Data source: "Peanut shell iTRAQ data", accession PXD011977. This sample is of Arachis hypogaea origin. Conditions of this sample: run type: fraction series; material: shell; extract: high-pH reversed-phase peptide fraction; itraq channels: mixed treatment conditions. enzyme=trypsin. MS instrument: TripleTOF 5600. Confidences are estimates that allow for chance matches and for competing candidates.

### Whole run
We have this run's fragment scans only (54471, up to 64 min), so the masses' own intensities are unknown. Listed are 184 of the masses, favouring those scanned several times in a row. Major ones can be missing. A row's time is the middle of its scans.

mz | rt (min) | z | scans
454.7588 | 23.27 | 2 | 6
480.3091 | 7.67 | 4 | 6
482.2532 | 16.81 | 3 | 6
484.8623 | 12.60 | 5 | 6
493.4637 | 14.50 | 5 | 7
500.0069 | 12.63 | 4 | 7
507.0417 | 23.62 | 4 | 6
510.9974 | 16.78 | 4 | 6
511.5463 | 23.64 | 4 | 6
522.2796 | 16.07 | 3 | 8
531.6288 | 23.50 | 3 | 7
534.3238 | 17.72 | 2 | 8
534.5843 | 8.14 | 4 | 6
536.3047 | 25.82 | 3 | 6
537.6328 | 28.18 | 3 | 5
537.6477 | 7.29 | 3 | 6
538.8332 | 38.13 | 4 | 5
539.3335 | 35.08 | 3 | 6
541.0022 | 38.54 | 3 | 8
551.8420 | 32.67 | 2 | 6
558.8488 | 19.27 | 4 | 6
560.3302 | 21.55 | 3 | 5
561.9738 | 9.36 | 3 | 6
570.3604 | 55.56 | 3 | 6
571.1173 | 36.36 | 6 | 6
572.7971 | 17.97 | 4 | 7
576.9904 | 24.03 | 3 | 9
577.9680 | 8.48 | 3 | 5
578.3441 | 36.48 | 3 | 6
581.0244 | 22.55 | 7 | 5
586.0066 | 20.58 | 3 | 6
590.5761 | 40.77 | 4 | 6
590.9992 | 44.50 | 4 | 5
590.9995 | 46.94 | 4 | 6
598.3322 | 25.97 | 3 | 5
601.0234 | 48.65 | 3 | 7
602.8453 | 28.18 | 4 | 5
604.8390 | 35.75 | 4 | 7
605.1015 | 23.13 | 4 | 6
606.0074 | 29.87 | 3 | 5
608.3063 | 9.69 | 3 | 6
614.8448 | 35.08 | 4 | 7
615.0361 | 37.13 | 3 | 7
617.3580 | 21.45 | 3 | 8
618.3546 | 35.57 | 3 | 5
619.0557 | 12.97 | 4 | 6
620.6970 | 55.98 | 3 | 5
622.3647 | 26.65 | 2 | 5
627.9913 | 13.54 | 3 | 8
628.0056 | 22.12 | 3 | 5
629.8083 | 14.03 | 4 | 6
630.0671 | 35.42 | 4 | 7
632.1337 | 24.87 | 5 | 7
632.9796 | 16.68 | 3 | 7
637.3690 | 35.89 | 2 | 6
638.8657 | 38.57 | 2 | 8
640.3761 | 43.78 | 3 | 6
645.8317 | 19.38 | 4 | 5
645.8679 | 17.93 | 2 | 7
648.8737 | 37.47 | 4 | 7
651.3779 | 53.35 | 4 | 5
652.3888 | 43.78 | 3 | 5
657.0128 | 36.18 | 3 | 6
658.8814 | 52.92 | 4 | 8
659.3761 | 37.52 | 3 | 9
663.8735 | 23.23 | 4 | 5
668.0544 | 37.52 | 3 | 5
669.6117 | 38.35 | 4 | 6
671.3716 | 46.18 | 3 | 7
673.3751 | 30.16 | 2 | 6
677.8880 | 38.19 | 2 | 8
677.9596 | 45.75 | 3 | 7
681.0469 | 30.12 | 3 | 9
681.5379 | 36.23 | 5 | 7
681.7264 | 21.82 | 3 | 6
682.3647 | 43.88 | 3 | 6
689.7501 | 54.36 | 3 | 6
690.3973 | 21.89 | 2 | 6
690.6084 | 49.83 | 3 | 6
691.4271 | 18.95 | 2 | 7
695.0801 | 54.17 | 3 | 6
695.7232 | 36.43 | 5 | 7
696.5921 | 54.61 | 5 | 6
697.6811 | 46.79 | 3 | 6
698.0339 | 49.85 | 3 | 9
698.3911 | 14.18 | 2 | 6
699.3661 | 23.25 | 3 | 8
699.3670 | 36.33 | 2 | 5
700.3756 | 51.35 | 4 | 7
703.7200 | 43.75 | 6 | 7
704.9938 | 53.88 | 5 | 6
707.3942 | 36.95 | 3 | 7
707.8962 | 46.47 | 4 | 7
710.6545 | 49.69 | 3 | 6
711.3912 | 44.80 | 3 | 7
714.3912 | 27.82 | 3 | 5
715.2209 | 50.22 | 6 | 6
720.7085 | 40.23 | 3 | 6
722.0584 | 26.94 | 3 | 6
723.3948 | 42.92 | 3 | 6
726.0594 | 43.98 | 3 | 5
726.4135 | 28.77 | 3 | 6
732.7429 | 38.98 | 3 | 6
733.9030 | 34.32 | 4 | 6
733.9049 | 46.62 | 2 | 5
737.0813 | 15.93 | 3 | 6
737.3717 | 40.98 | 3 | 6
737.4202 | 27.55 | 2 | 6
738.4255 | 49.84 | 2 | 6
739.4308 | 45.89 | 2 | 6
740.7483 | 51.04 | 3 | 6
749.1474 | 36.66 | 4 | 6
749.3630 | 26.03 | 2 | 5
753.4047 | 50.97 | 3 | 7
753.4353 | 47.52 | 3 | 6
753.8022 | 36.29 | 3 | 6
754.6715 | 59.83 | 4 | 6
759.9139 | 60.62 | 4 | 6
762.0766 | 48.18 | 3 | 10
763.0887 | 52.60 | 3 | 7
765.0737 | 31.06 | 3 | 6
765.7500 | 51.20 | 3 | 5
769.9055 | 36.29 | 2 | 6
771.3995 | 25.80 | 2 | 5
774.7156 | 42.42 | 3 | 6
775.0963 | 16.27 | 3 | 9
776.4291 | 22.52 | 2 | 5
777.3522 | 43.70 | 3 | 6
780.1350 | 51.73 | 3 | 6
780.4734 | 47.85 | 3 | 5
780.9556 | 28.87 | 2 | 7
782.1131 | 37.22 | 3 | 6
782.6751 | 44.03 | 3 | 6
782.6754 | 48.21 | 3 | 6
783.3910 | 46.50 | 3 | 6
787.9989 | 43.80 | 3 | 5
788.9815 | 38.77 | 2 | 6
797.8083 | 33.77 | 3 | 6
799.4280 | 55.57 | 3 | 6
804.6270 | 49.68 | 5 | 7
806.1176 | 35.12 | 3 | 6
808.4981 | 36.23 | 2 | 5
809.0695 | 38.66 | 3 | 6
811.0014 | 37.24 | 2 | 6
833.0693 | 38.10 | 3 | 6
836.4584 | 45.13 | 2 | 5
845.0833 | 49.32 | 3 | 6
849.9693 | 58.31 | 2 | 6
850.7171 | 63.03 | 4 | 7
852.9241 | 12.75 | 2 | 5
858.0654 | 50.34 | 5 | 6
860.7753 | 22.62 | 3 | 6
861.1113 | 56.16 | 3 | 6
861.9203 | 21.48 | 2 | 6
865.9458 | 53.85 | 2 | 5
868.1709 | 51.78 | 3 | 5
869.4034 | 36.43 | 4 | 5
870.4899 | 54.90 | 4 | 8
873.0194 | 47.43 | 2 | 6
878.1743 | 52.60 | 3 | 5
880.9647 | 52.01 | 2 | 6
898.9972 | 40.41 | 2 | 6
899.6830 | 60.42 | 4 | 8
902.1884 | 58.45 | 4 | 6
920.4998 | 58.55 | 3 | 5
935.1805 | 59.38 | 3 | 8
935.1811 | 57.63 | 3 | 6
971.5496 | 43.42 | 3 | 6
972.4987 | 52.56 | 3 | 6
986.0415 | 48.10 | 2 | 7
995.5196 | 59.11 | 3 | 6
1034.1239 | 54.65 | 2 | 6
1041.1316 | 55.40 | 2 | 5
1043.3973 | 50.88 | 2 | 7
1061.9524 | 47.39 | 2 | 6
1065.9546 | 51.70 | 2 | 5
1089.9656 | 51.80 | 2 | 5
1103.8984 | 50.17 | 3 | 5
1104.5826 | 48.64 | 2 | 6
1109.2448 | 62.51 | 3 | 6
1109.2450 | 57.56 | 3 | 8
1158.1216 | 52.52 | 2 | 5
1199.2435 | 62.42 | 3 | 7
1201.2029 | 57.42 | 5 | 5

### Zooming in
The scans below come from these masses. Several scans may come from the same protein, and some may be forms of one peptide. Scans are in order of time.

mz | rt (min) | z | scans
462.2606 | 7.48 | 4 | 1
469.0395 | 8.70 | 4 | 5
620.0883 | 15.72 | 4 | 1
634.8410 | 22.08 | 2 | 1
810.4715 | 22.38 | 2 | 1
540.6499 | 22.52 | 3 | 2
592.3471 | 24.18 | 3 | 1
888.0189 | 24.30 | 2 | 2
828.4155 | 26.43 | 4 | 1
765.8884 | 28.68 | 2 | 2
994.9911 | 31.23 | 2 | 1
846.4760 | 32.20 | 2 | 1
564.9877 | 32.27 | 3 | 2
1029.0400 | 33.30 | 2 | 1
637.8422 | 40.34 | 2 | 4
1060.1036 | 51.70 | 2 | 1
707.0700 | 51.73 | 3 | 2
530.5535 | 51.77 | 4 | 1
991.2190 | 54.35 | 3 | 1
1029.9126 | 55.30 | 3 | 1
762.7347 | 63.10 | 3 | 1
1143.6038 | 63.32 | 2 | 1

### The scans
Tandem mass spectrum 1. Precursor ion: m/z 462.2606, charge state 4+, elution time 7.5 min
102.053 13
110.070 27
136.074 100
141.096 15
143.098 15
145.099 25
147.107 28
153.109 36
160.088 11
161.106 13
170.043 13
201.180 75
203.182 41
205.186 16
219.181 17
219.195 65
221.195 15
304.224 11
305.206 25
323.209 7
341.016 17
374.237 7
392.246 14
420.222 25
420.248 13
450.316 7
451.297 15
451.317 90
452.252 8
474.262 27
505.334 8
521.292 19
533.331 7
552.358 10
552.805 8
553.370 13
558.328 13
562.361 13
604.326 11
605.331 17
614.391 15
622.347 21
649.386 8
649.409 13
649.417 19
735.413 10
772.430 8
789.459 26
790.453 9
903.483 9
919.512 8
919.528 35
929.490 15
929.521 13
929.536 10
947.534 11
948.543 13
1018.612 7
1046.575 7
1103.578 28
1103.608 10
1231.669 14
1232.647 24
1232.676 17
Possible peptides: {"[+304.2054]-NRVDGTVGEYK[+304.2054]": "70%"}
Annotation: Imm-E 102.053, Imm-Y 136.074, y1 451.317, b6^2 474.262, b2-NH3 558.328, y2 614.391, b4-NH3 772.430, b4 789.459, a6 919.528, b6-H2O 929.521, b6 947.534, b6 M+1 948.543, b7 1046.575, b8 1103.608, b9 1232.647

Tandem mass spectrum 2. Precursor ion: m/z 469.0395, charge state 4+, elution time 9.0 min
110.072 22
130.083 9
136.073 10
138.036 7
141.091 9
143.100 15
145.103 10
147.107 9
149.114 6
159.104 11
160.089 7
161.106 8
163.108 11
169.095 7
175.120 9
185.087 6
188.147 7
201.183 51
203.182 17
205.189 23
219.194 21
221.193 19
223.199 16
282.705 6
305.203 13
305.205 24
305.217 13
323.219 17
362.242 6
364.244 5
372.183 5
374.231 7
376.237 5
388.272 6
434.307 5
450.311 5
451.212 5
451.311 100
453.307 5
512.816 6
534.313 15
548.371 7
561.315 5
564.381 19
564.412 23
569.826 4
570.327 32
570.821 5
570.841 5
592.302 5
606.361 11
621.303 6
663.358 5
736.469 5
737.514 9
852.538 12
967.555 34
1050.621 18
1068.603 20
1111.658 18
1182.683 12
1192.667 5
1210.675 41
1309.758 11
Possible peptides: {"[+304.2054]-K[+304.2054]DDTAAVLK[+304.2054]": "99%"}
Annotation: y2^2 282.705, y1 451.311, b5-H2O^2 561.315, y2 564.412, b5^2 570.327, b1 737.514, b2 852.538, b3 967.555, b4-H2O 1050.621, b4 1068.603, a6 1182.683, b6-H2O 1192.667, b6 1210.675, b7 1309.758

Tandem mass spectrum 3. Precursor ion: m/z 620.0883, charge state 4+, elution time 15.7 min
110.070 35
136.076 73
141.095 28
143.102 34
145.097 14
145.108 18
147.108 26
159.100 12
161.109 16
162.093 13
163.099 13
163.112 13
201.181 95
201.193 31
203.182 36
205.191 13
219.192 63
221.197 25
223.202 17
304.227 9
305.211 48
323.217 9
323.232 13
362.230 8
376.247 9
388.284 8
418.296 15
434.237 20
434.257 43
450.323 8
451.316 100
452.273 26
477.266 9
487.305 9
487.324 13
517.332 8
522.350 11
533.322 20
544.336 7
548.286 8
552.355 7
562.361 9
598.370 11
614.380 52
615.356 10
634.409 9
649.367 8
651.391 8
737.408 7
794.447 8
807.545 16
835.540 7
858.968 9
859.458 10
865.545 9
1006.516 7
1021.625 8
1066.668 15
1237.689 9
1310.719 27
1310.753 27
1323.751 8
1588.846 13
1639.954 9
Possible peptides: {"[+304.2054]-EVTK[+304.2054]EDYNEFYK[+304.2054]": "99%"}
Annotation: Imm-Y 136.076, intact tag 305.211, b1 434.257, y1 451.316, b2 533.322, b5^2 598.370, y2 614.380, b7^2 737.408, b4 1066.668, b6 1310.753

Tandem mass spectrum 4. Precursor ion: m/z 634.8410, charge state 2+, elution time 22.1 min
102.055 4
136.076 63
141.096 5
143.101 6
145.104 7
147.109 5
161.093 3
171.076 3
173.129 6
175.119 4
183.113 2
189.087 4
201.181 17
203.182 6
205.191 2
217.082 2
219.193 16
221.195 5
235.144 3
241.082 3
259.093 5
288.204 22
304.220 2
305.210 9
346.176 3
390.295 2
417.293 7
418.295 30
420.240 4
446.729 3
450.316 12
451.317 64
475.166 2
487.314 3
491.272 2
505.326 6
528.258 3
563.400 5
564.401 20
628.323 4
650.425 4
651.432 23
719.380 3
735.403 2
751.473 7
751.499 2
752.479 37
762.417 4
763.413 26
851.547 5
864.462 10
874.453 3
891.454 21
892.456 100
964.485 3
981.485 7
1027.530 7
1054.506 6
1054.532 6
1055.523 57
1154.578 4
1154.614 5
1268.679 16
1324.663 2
Possible peptides: {"[+304.2054]-DAIDFDIR": "90%"}
Annotation: y1 175.119, y2 288.204, b1 420.240, b2 491.272, b4 719.380, b6 981.485, p 1268.679

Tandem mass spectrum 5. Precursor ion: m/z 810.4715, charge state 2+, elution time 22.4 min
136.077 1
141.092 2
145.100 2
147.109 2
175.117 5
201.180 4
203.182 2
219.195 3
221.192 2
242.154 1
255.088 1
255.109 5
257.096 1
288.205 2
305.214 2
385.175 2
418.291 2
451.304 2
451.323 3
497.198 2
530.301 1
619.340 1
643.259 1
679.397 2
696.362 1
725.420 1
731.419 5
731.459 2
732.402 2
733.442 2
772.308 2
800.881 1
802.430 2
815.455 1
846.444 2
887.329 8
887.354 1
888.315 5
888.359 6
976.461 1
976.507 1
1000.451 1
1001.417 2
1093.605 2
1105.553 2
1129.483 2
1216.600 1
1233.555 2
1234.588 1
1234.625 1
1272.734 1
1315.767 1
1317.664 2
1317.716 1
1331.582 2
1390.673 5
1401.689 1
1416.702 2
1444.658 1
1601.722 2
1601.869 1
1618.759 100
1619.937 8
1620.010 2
Possible peptides: {"[+304.2054]-LFNAAYNAK[+304.2054]": "85%"}
Annotation: Imm-Y 136.077, intact tag 305.214, b1 418.291, y1 451.323, b3 679.397, p 1619.937

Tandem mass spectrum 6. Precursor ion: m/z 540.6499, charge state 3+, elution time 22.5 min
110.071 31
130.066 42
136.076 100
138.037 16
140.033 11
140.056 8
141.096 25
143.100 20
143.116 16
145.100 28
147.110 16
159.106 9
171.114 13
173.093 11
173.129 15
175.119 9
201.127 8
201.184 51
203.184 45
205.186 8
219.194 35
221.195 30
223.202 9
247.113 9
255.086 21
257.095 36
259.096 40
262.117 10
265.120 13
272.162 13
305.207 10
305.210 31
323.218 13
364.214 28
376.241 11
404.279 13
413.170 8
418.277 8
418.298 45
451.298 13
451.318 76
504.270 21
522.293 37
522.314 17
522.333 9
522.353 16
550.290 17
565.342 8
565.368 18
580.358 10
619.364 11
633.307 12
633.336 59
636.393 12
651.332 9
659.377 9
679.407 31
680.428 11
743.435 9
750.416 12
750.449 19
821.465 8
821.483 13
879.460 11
The same neutral mass as scan 5, at another charge and at about the same time. The peaks in common include scan 5's b1, b3 and y1.
Possible peptides: {"[+304.2054]-LFNAAYNAK[+304.2054]": "99%"}
Annotation: Imm-Y 136.076, intact tag 305.210, b1 418.298, y1 451.318, y2 522.353, b2 565.368, y3-NH3 619.364, y3 636.393, b3 679.407, b4 750.449, b5 821.483

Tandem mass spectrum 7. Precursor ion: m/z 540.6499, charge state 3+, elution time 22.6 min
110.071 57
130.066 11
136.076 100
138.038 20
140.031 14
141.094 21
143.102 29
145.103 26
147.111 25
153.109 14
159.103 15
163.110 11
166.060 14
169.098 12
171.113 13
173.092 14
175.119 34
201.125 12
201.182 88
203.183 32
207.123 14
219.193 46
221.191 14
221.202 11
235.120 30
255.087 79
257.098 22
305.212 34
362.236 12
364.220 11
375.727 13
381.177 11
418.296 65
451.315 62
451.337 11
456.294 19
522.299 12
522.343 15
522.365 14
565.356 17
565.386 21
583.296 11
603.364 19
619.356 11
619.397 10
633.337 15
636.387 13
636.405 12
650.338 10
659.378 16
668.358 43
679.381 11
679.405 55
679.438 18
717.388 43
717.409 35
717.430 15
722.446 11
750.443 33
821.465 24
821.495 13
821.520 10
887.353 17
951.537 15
Same precursor as scan 6 and at about the same time. Recurring here: scan 6's b1, b2, b3, b4, b5, y1, y2 and y3.
Possible peptides: {"[+304.2054]-LFNAAYNAK[+304.2054]": "99%"}
Annotation: Imm-Y 136.076, intact tag 305.212, b1 418.296, y1 451.315, y2 522.365, b2 565.356, y3 636.405, b3 679.405, a4 722.446, b4 750.443, b5 821.495

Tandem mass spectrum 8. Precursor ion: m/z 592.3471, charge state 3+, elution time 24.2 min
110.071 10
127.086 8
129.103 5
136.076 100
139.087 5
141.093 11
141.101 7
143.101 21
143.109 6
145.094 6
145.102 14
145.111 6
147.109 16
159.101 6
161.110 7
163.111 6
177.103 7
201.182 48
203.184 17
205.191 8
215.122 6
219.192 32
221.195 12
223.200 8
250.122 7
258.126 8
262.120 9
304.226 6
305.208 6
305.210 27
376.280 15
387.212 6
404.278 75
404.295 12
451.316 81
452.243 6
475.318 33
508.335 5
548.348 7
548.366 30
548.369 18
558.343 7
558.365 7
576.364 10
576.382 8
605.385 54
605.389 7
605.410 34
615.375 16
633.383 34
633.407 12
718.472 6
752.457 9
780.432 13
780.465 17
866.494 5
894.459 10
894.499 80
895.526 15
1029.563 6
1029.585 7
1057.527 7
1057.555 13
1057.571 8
Possible peptides: {"[+304.2054]-VATGFNYLGPK[+304.2054]": "99%"}
Annotation: Imm-Y 136.076, int. FN 262.120, intact tag 305.210, a1 376.280, b1 404.278, y1 451.316, b2 475.318, y2 548.369, b3 576.364, y3 605.389, b4-H2O 615.375, b4 633.383, y4 718.472, a6 866.494, b6 894.499, a7 1029.563, b7 1057.555

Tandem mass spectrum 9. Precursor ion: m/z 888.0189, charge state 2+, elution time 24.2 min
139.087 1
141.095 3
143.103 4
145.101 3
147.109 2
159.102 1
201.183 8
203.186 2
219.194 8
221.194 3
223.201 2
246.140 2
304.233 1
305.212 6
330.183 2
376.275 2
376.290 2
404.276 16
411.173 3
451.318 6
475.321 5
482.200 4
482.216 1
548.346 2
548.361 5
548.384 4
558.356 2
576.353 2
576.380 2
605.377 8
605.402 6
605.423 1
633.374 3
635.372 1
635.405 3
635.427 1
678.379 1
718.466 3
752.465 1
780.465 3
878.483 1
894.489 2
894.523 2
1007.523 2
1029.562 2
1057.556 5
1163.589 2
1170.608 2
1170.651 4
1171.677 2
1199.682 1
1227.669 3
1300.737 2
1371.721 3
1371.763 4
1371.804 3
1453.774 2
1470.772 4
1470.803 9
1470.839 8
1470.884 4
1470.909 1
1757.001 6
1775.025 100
The same neutral mass as scan 8, at another charge and at about the same time. The peaks in common include scan 8's b1, b2, b6, b7, y1, y2, y3 and y4.
Possible peptides: {"[+304.2054]-VATGFNYLGPK[+304.2054]": "99%"}
Annotation: intact tag 305.212, a1 376.290, b1 404.276, y1 451.318, b2 475.321, y2 548.361, b3-H2O 558.356, y3 605.402, y4 718.466, a5 752.465, b5 780.465, b6 894.489, b7 1057.556, b8 1170.651, y8 1199.682, b9 1227.669, y9 1300.737, y10 1371.763, p 1775.025

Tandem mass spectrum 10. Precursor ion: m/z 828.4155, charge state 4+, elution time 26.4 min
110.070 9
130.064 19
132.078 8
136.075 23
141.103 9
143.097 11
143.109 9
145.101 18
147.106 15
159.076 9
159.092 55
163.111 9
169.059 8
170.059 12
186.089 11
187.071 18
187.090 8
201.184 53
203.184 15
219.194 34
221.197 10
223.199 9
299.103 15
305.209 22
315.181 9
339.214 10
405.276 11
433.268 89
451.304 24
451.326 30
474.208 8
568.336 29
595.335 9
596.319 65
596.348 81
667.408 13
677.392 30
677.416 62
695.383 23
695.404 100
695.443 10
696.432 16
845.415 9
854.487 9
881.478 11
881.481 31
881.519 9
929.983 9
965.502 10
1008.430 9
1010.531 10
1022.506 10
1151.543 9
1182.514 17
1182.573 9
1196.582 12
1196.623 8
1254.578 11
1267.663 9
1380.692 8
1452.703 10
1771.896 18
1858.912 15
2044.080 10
Possible peptides: {"[+304.2054]-QYVWEGEANASSYTIREETDPEK[+304.2054]": "99%"}
Annotation: Imm-Y 136.075, int. AS 159.076, Imm-W 159.092, int. EG-H2O 169.059, int. AN 186.089, int. EG 187.071, y3^2 339.214, a1 405.276, b1 433.268, y1 451.326, a2 568.336, a3 667.408, b3-H2O 677.392, y3 677.416, b3 695.404, b4 881.481, y13^2 929.983, y14^2 965.502, b5 1010.531, y15^2 1022.506, b7 1196.582, b10 1452.703, y12 1771.896, y13 1858.912

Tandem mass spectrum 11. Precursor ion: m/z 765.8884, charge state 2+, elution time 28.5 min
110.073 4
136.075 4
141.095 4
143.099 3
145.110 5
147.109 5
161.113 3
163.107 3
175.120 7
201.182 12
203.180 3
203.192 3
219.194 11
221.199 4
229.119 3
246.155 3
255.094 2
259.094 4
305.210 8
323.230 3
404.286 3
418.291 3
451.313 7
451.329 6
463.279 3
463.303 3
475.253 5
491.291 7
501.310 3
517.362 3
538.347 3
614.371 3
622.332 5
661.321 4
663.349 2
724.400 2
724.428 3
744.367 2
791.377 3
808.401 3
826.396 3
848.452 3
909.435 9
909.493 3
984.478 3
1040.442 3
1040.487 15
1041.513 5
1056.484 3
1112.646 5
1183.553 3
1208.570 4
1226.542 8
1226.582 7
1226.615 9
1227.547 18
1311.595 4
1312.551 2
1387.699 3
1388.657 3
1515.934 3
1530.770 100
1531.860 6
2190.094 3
Possible peptides: {"[+304.2054]-WMTFGEAGTAR": "99%"}
Annotation: y1 175.120, y2 246.155, intact tag 305.210, a1 463.303, y5 475.253, b1 491.291, b2 622.332, y7 661.321, y8-NH3 791.377, y8 808.401, y9 909.435, y10 1040.487, p 1530.770

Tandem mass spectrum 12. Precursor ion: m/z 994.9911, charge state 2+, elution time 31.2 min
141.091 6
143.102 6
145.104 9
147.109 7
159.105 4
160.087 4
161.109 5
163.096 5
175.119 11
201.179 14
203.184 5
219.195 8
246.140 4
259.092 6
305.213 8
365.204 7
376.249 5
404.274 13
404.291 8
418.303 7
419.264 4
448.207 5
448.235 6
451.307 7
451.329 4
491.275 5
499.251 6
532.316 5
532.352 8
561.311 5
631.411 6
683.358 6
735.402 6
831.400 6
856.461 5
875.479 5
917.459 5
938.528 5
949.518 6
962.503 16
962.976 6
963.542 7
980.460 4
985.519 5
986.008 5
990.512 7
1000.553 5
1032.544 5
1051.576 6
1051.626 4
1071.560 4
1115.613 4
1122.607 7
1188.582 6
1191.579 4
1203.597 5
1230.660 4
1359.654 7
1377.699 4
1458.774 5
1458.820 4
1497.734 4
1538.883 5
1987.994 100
Possible peptides: {"[+304.2054]-GEMLM[+15.9949]LNIGSMSTGAR as its M+1 isotope": "25%", "[+304.2054]-GEMLMLNIGSM[+15.9949]STGAR as its M+1 isotope": "10%", "[+304.2054]-GEMLMLN[+0.9840]IGSM[+15.9949]STGAR": "10%"}
Annotation, taking the likeliest candidate: y1 175.119, intact tag 305.213, b2 491.275, b4 735.402, p-CH4SO^2 962.503, b11 1497.734, p 1987.994

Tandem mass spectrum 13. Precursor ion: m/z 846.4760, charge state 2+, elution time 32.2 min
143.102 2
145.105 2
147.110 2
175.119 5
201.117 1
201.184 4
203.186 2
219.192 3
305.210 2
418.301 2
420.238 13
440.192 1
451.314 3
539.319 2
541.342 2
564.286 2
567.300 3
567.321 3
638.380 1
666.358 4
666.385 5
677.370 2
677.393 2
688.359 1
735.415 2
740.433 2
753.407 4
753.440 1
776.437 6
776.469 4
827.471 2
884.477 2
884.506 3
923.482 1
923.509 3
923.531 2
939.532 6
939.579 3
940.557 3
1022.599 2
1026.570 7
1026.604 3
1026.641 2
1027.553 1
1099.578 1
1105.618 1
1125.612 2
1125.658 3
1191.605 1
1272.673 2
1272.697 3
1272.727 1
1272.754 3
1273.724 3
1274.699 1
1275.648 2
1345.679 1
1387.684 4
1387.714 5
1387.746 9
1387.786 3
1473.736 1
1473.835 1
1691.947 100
Possible peptides: {"[+304.2054]-DFVSPPNMIVIR": "90%"}
Annotation: y1 175.119, intact tag 305.210, b1 420.238, int. PPNM 440.192, a2 539.319, b2 567.300, a3 638.380, b3 666.385, b4 753.407, y8 939.532, y9 1026.570, y10 1125.658, y11 1272.727, b10-NH3 1387.714, p 1691.947

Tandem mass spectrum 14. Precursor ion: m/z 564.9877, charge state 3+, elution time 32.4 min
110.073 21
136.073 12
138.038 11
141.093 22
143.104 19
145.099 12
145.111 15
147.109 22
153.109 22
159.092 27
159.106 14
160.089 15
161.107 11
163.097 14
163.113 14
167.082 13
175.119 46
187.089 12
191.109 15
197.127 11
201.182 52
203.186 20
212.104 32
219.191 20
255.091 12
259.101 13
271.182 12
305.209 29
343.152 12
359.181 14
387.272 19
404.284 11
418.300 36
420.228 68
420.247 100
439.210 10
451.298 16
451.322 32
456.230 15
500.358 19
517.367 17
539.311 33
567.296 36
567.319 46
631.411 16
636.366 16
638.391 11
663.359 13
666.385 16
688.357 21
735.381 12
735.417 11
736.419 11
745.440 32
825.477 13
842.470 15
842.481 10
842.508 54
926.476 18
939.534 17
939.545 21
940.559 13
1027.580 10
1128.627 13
Possible peptides: {"[+304.2054]-DFVSPPNMIVIR as its M+1 isotope": "99%"}
Annotation: y1 175.119, y2-NH3 271.182, y3 387.272, b1 420.247, int. PNMI 456.230, y4 500.358, a2 539.311, b2 567.319, a3 638.391, b3 666.385, y6 745.440, y7-NH3 825.477, y7 842.481, y8 939.545

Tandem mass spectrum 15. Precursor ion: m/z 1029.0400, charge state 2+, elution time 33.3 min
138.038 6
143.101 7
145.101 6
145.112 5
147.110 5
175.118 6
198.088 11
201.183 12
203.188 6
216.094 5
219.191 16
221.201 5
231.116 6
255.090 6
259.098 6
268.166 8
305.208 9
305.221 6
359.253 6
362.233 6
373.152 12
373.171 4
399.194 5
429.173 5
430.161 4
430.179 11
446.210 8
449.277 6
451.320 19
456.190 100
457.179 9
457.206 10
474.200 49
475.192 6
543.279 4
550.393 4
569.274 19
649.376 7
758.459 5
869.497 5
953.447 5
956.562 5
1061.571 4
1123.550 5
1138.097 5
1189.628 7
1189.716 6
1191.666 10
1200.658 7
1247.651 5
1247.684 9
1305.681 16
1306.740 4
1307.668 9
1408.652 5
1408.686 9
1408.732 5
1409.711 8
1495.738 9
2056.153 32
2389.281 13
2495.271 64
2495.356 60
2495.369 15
Possible peptides: {"[+304.2054]-GSLSPSTAVNFSMDIAR": "90%"}
Annotation: y1 175.118, intact tag 305.208, b1 362.233, b4 649.376, y8 953.447, y10 1123.550, b10-H2O 1200.658, y13 1408.686, y14 1495.738

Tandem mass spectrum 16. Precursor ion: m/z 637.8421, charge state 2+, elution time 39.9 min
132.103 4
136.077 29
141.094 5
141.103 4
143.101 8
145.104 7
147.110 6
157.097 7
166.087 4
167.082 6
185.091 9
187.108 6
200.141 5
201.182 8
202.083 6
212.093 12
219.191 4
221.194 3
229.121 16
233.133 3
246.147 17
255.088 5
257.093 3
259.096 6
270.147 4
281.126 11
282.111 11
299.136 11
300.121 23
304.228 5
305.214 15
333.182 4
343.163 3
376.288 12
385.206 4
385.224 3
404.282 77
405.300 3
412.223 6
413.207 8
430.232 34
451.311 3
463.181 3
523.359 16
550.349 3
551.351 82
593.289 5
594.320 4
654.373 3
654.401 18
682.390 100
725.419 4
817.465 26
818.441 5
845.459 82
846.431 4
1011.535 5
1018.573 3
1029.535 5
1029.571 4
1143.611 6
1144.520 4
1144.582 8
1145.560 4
Possible peptides: {"[+304.2054]-VFMYPSNI": "99%"}
Annotation: y1 132.103, Imm-Y 136.077, int. PS-CO 157.097, int. PS-H2O 167.082, int. PS 185.091, int. SN 202.083, y2-NH3 229.121, y2 246.147, int. PSN-H2O 281.126, int. PSN 299.136, intact tag 305.214, y3 333.182, a1 376.288, b1 404.282, y4-H2O 412.223, y4-NH3 413.207, y4 430.232, a2 523.359, b2 551.351, y5 593.289, a3 654.401, b3 682.390, a4 817.465, b4 845.459, b6-H2O 1011.535, b6 1029.535

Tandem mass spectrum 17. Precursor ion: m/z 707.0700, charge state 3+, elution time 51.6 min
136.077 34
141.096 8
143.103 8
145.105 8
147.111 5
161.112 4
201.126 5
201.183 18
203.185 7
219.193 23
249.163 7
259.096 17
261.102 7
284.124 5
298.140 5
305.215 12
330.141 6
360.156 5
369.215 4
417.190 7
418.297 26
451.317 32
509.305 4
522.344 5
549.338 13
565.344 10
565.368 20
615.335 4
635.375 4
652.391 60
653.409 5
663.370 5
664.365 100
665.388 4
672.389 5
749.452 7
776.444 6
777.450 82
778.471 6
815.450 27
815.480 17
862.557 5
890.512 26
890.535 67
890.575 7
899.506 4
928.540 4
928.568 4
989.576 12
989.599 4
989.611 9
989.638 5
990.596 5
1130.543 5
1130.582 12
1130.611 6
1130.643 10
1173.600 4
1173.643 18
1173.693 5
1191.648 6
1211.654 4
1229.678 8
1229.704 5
Possible peptides: {"[+304.2054]-LMDLIVN[+0.9840]SLYSNK[+304.2054]": "95%"}
Annotation: Imm-Y 136.077, int. SL 201.126, intact tag 305.215, int. MDL 360.156, b1 418.297, y1 451.317, b2 549.338, y2 565.368, y8^2 615.335, y3-NH3 635.375, y3 652.391, y9-NH3^2 663.370, b3 664.365, a4 749.452, b4 777.450, y4 815.450, b5 890.535, y5 928.540, b6 989.599, b6 M+1 990.596, y7 1130.611, b8-H2O 1173.643, b8 1191.648, y8-H2O 1211.654, y8 1229.678

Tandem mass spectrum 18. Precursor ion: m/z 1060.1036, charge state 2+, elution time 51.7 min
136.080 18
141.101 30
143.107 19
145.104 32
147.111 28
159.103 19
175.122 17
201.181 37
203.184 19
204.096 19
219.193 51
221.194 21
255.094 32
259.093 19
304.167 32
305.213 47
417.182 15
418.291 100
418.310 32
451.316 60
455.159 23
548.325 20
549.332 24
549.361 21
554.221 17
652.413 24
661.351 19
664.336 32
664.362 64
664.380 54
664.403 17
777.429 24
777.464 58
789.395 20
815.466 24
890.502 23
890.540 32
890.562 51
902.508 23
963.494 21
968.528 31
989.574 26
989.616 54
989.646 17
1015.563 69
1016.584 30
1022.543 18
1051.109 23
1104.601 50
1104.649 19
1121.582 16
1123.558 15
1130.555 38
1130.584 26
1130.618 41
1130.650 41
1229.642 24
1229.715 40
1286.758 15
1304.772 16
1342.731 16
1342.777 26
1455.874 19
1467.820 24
Same neutral mass as scan 17, in a different charge state and at about the same time. The peaks in common include scan 17's b1, b2, b3, b5, b6, y1 and y4.
Possible peptides: {"[+304.2054]-LMDLIVN[+0.9840]SLYSNK[+304.2054]": "98%"}
Annotation: intact tag 305.213, b1 418.291, y1 451.316, y2-NH3 548.325, b2 549.332, b3 664.362, y11-NH3^2 777.429, y4 815.466, b5 890.540, b6 989.616, y6 1015.563, p-H2O^2 1051.109, b7 1104.649, y7 1130.584, b9-H2O 1286.758, y9 1342.731, b10 1467.820

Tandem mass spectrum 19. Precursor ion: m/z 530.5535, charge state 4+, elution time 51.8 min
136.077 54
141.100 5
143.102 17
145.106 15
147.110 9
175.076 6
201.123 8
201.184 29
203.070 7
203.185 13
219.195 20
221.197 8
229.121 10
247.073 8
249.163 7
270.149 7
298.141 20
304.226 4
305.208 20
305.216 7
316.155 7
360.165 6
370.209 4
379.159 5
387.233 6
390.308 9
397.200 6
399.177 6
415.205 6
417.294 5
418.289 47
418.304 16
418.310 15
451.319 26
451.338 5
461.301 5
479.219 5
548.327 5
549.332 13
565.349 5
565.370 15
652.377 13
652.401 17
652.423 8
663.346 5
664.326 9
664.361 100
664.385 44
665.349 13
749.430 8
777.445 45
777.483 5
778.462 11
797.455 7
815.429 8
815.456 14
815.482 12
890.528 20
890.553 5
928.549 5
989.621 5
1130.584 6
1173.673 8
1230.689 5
Same neutral mass as scan 17, at another charge and at about the same time. Shared peaks include scan 17's b3, b4, b5, y1, y2, y3, y4 and y5.
Possible peptides: {"[+304.2054]-LMDLIVN[+0.9840]SLYSNK[+304.2054]": "75%", "[+304.2054]-LMDLIVNSLYSNK[+304.2054] as its M+1 isotope": "15%"}
Annotation, taking the likeliest candidate: Imm-Y 136.077, int. SL 201.123, int. MD 247.073, a1 390.308, b1 418.304, y1 451.319, y2-NH3 548.327, b2 549.332, y2 565.370, y3 652.401, b3 664.361, b4 777.445, y4-H2O 797.455, y4 815.456, b5 890.528, y5 928.549, y7 1130.584

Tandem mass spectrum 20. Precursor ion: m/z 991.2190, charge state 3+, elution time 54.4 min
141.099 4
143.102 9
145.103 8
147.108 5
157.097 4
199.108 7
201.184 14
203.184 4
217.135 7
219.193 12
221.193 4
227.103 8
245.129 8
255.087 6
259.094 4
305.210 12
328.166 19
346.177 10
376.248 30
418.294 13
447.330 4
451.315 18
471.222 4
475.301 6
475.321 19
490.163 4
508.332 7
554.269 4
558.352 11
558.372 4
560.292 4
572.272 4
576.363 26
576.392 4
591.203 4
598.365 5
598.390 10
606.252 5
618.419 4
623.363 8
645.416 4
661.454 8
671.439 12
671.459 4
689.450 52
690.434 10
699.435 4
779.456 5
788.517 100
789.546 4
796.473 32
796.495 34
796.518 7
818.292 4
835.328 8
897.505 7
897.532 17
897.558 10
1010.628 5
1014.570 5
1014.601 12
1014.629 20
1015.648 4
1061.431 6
Possible peptides: {"[+304.2054]-AVTLVPEPFTMENDLLTPTFK[+304.2054]": "99%"}
Annotation: int. TP 199.108, int. PF-CO 217.135, int. PE 227.103, int. PF 245.129, intact tag 305.210, int. PFT-H2O 328.166, int. PFT 346.177, b1 376.248, a2 447.330, y1 451.315, int. PEPF 471.222, b2 475.321, int. MEND 490.163, b3-H2O 558.352, int. PEPFT 572.272, b3 576.363, y2 598.390, a4 661.454, b4-H2O 671.439, b4 689.450, y3 699.435, y4-NH3 779.456, b5 788.517, y4 796.495, y5 897.532, y6 1010.628, b7 1014.601

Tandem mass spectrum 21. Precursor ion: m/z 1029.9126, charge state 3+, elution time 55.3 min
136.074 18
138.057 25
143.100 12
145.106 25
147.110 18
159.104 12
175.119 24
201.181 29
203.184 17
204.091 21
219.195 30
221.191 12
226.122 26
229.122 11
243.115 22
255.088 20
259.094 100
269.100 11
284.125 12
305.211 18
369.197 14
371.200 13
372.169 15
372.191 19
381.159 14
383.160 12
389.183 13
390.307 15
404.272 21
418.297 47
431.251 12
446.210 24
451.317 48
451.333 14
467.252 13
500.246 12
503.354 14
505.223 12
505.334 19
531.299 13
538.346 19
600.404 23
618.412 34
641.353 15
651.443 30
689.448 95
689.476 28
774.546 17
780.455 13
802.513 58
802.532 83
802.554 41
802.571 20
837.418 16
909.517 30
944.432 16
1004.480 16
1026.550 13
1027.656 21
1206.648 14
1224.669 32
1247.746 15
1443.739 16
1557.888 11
Possible peptides: {"[+304.2054]-LSLAIPQYGIFENIN[+0.9840]SLEELSK[+304.2054]": "50%", "[+304.2054]-LSLAIPQYGIFENINSLEELSK[+304.2054] as its M+1 isotope": "30%", "[+304.2054]-LSLAIPQYGIFEN[+0.9840]INSLEELSK[+304.2054]": "10%"}
Annotation, taking the likeliest candidate: Imm-Y 136.074, intact tag 305.211, int. PQY 389.183, a1 390.307, b1 418.297, y1 451.317, b2 505.334, y2 538.346, b3-H2O 600.404, b3 618.412, y3 651.443, b4 689.448, b5 802.532, y5 909.517, b7 1027.656, y8-H2O 1206.648, y8 1224.669, b9 1247.746

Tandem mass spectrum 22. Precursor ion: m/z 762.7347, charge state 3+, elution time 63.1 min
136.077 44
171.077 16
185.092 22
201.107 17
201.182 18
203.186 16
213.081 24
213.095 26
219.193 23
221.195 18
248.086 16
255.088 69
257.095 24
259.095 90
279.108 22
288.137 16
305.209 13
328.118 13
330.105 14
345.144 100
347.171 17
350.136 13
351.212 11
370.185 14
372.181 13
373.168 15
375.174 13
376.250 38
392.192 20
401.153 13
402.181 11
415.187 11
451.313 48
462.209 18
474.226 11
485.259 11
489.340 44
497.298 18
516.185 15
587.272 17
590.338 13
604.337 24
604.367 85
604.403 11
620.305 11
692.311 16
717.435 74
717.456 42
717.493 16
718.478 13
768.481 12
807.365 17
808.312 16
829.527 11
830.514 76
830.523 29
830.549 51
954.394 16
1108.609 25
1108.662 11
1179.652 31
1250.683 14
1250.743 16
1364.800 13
Possible peptides: {"[+304.2054]-AIDLLYDAALVSSGFTPDN": "99%"}
Annotation: Imm-Y 136.077, y2 248.086, intact tag 305.209, y3-NH3 328.118, y3 345.144, b1 376.250, b2 489.340, b3 604.367, b4 717.435, b5 830.523, b7 1108.609, b8 1179.652, b9 1250.683

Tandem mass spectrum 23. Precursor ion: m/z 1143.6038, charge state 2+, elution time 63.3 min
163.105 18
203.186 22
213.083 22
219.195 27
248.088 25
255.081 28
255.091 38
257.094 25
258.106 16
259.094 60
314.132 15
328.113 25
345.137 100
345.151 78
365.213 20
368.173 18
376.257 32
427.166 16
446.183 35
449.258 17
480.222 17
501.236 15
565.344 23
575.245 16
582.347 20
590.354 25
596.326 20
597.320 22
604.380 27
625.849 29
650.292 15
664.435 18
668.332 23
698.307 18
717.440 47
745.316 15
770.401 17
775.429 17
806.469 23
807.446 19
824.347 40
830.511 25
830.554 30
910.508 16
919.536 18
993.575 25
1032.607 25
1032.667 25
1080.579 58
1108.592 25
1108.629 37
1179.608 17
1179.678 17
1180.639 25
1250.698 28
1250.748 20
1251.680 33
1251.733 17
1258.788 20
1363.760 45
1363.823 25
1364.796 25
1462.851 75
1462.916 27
Same neutral mass as scan 22, in a different charge state and at about the same time. Shared peaks include scan 22's b1, b4, b7, b8, b9, y2 and y3.
Possible peptides: {"[+304.2054]-AIDLLYDAALVSSGFTPDN": "99%"}
Annotation: y2 248.088, y3-NH3 328.113, y3 345.137, b1 376.257, y4 446.183, y5-H2O 575.245, b4 717.440, y8 824.347, b6 993.575, b7 1108.629, b8 1179.678, b9 1250.698, b10 1363.760, b11 1462.851

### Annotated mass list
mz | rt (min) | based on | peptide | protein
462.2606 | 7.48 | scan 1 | [+304.2054]-NRVDGTVGEYK[+304.2054] (uncertain) | Long-chain-fatty-acid--CoA ligase (A0A444Z7I1), if the peptide is right
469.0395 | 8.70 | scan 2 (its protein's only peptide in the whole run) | [+304.2054]-K[+304.2054]DDTAAVLK[+304.2054] | adenylate kinase (A0A445ER63) (rests on one peptide)
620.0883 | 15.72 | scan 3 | [+304.2054]-EVTK[+304.2054]EDYNEFYK[+304.2054] | Uncharacterized protein (A0A444YFP3)
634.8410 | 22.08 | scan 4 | [+304.2054]-DAIDFDIR | Uncharacterized protein (A0A444YFP3)
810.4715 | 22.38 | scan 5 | [+304.2054]-LFNAAYNAK[+304.2054] | Long-chain-fatty-acid--CoA ligase (A0A444Z7I1)
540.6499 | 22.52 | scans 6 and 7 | [+304.2054]-LFNAAYNAK[+304.2054] | Long-chain-fatty-acid--CoA ligase (A0A444Z7I1)
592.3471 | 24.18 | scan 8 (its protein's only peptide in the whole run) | [+304.2054]-VATGFNYLGPK[+304.2054] | ATP phosphoribosyltransferase (A0A444ZC22) (rests on one peptide)
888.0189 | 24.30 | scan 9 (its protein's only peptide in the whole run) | [+304.2054]-VATGFNYLGPK[+304.2054] | ATP phosphoribosyltransferase (A0A444ZC22) (rests on one peptide)
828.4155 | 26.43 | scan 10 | [+304.2054]-QYVWEGEANASSYTIREETDPEK[+304.2054] | Uncharacterized protein (A0A444YFP3)
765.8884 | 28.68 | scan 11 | [+304.2054]-WMTFGEAGTAR | Long-chain-fatty-acid--CoA ligase (A0A444Z7I1)
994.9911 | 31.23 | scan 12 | [+304.2054]-GEMLM[+15.9949]LNIGSMSTGAR as its M+1 isotope (only a guess) | protein-synthesizing GTPase (A0A445DP66), if the peptide is right
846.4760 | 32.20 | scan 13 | [+304.2054]-DFVSPPNMIVIR | protein-synthesizing GTPase (A0A445DP66)
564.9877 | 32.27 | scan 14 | [+304.2054]-DFVSPPNMIVIR as its M+1 isotope | protein-synthesizing GTPase (A0A445DP66)
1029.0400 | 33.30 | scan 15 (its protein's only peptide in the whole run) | [+304.2054]-GSLSPSTAVNFSMDIAR | non-specific serine/threonine protein kinase (A0A445DNT0) (rests on one peptide)
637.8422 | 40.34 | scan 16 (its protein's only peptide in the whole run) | [+304.2054]-VFMYPSNI | 60S ribosomal protein (A0A444YD31) (rests on one peptide)
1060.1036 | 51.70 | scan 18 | [+304.2054]-LMDLIVN[+0.9840]SLYSNK[+304.2054] | Uncharacterized protein (A0A444YFP3)
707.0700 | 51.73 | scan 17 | [+304.2054]-LMDLIVN[+0.9840]SLYSNK[+304.2054] | Uncharacterized protein (A0A444YFP3)
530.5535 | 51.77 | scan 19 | [+304.2054]-LMDLIVN[+0.9840]SLYSNK[+304.2054] (uncertain) | Uncharacterized protein (A0A444YFP3)
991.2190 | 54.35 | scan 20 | [+304.2054]-AVTLVPEPFTMENDLLTPTFK[+304.2054] | Long-chain-fatty-acid--CoA ligase (A0A444Z7I1)
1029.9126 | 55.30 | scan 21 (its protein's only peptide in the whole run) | [+304.2054]-LSLAIPQYGIFENIN[+0.9840]SLEELSK[+304.2054] (uncertain) | ATP phosphoribosyltransferase (A0A444ZC22) (rests on one peptide)
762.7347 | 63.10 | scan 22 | [+304.2054]-AIDLLYDAALVSSGFTPDN | Uncharacterized protein (A0A444YFP3)
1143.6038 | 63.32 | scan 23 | [+304.2054]-AIDLLYDAALVSSGFTPDN | Uncharacterized protein (A0A444YFP3)

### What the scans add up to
- Scans 3, 4, 10, 17, 18, 19, 22 and 23: 5 peptides of Uncharacterized protein (Ahy_B07g088881, A0A444YFP3). These scans cover residues 97-109, 140-147, 232-254, 356-367 and 717-735 of its 789 residues.
- Scans 5, 6, 7, 11 and 20: 3 peptides of Long-chain-fatty-acid--CoA ligase (Ahy_B05g078614, A0A444Z7I1). These scans cover residues 113-123, 375-383 and 644-664 of its 699 residues. Scan 1 may belong here too.
- Scans 8, 9 and 21: 2 peptides of ATP phosphoribosyltransferase (Ahy_B04g069254, A0A444ZC22). These scans cover residues 159-180 and 192-202 of its 396 residues.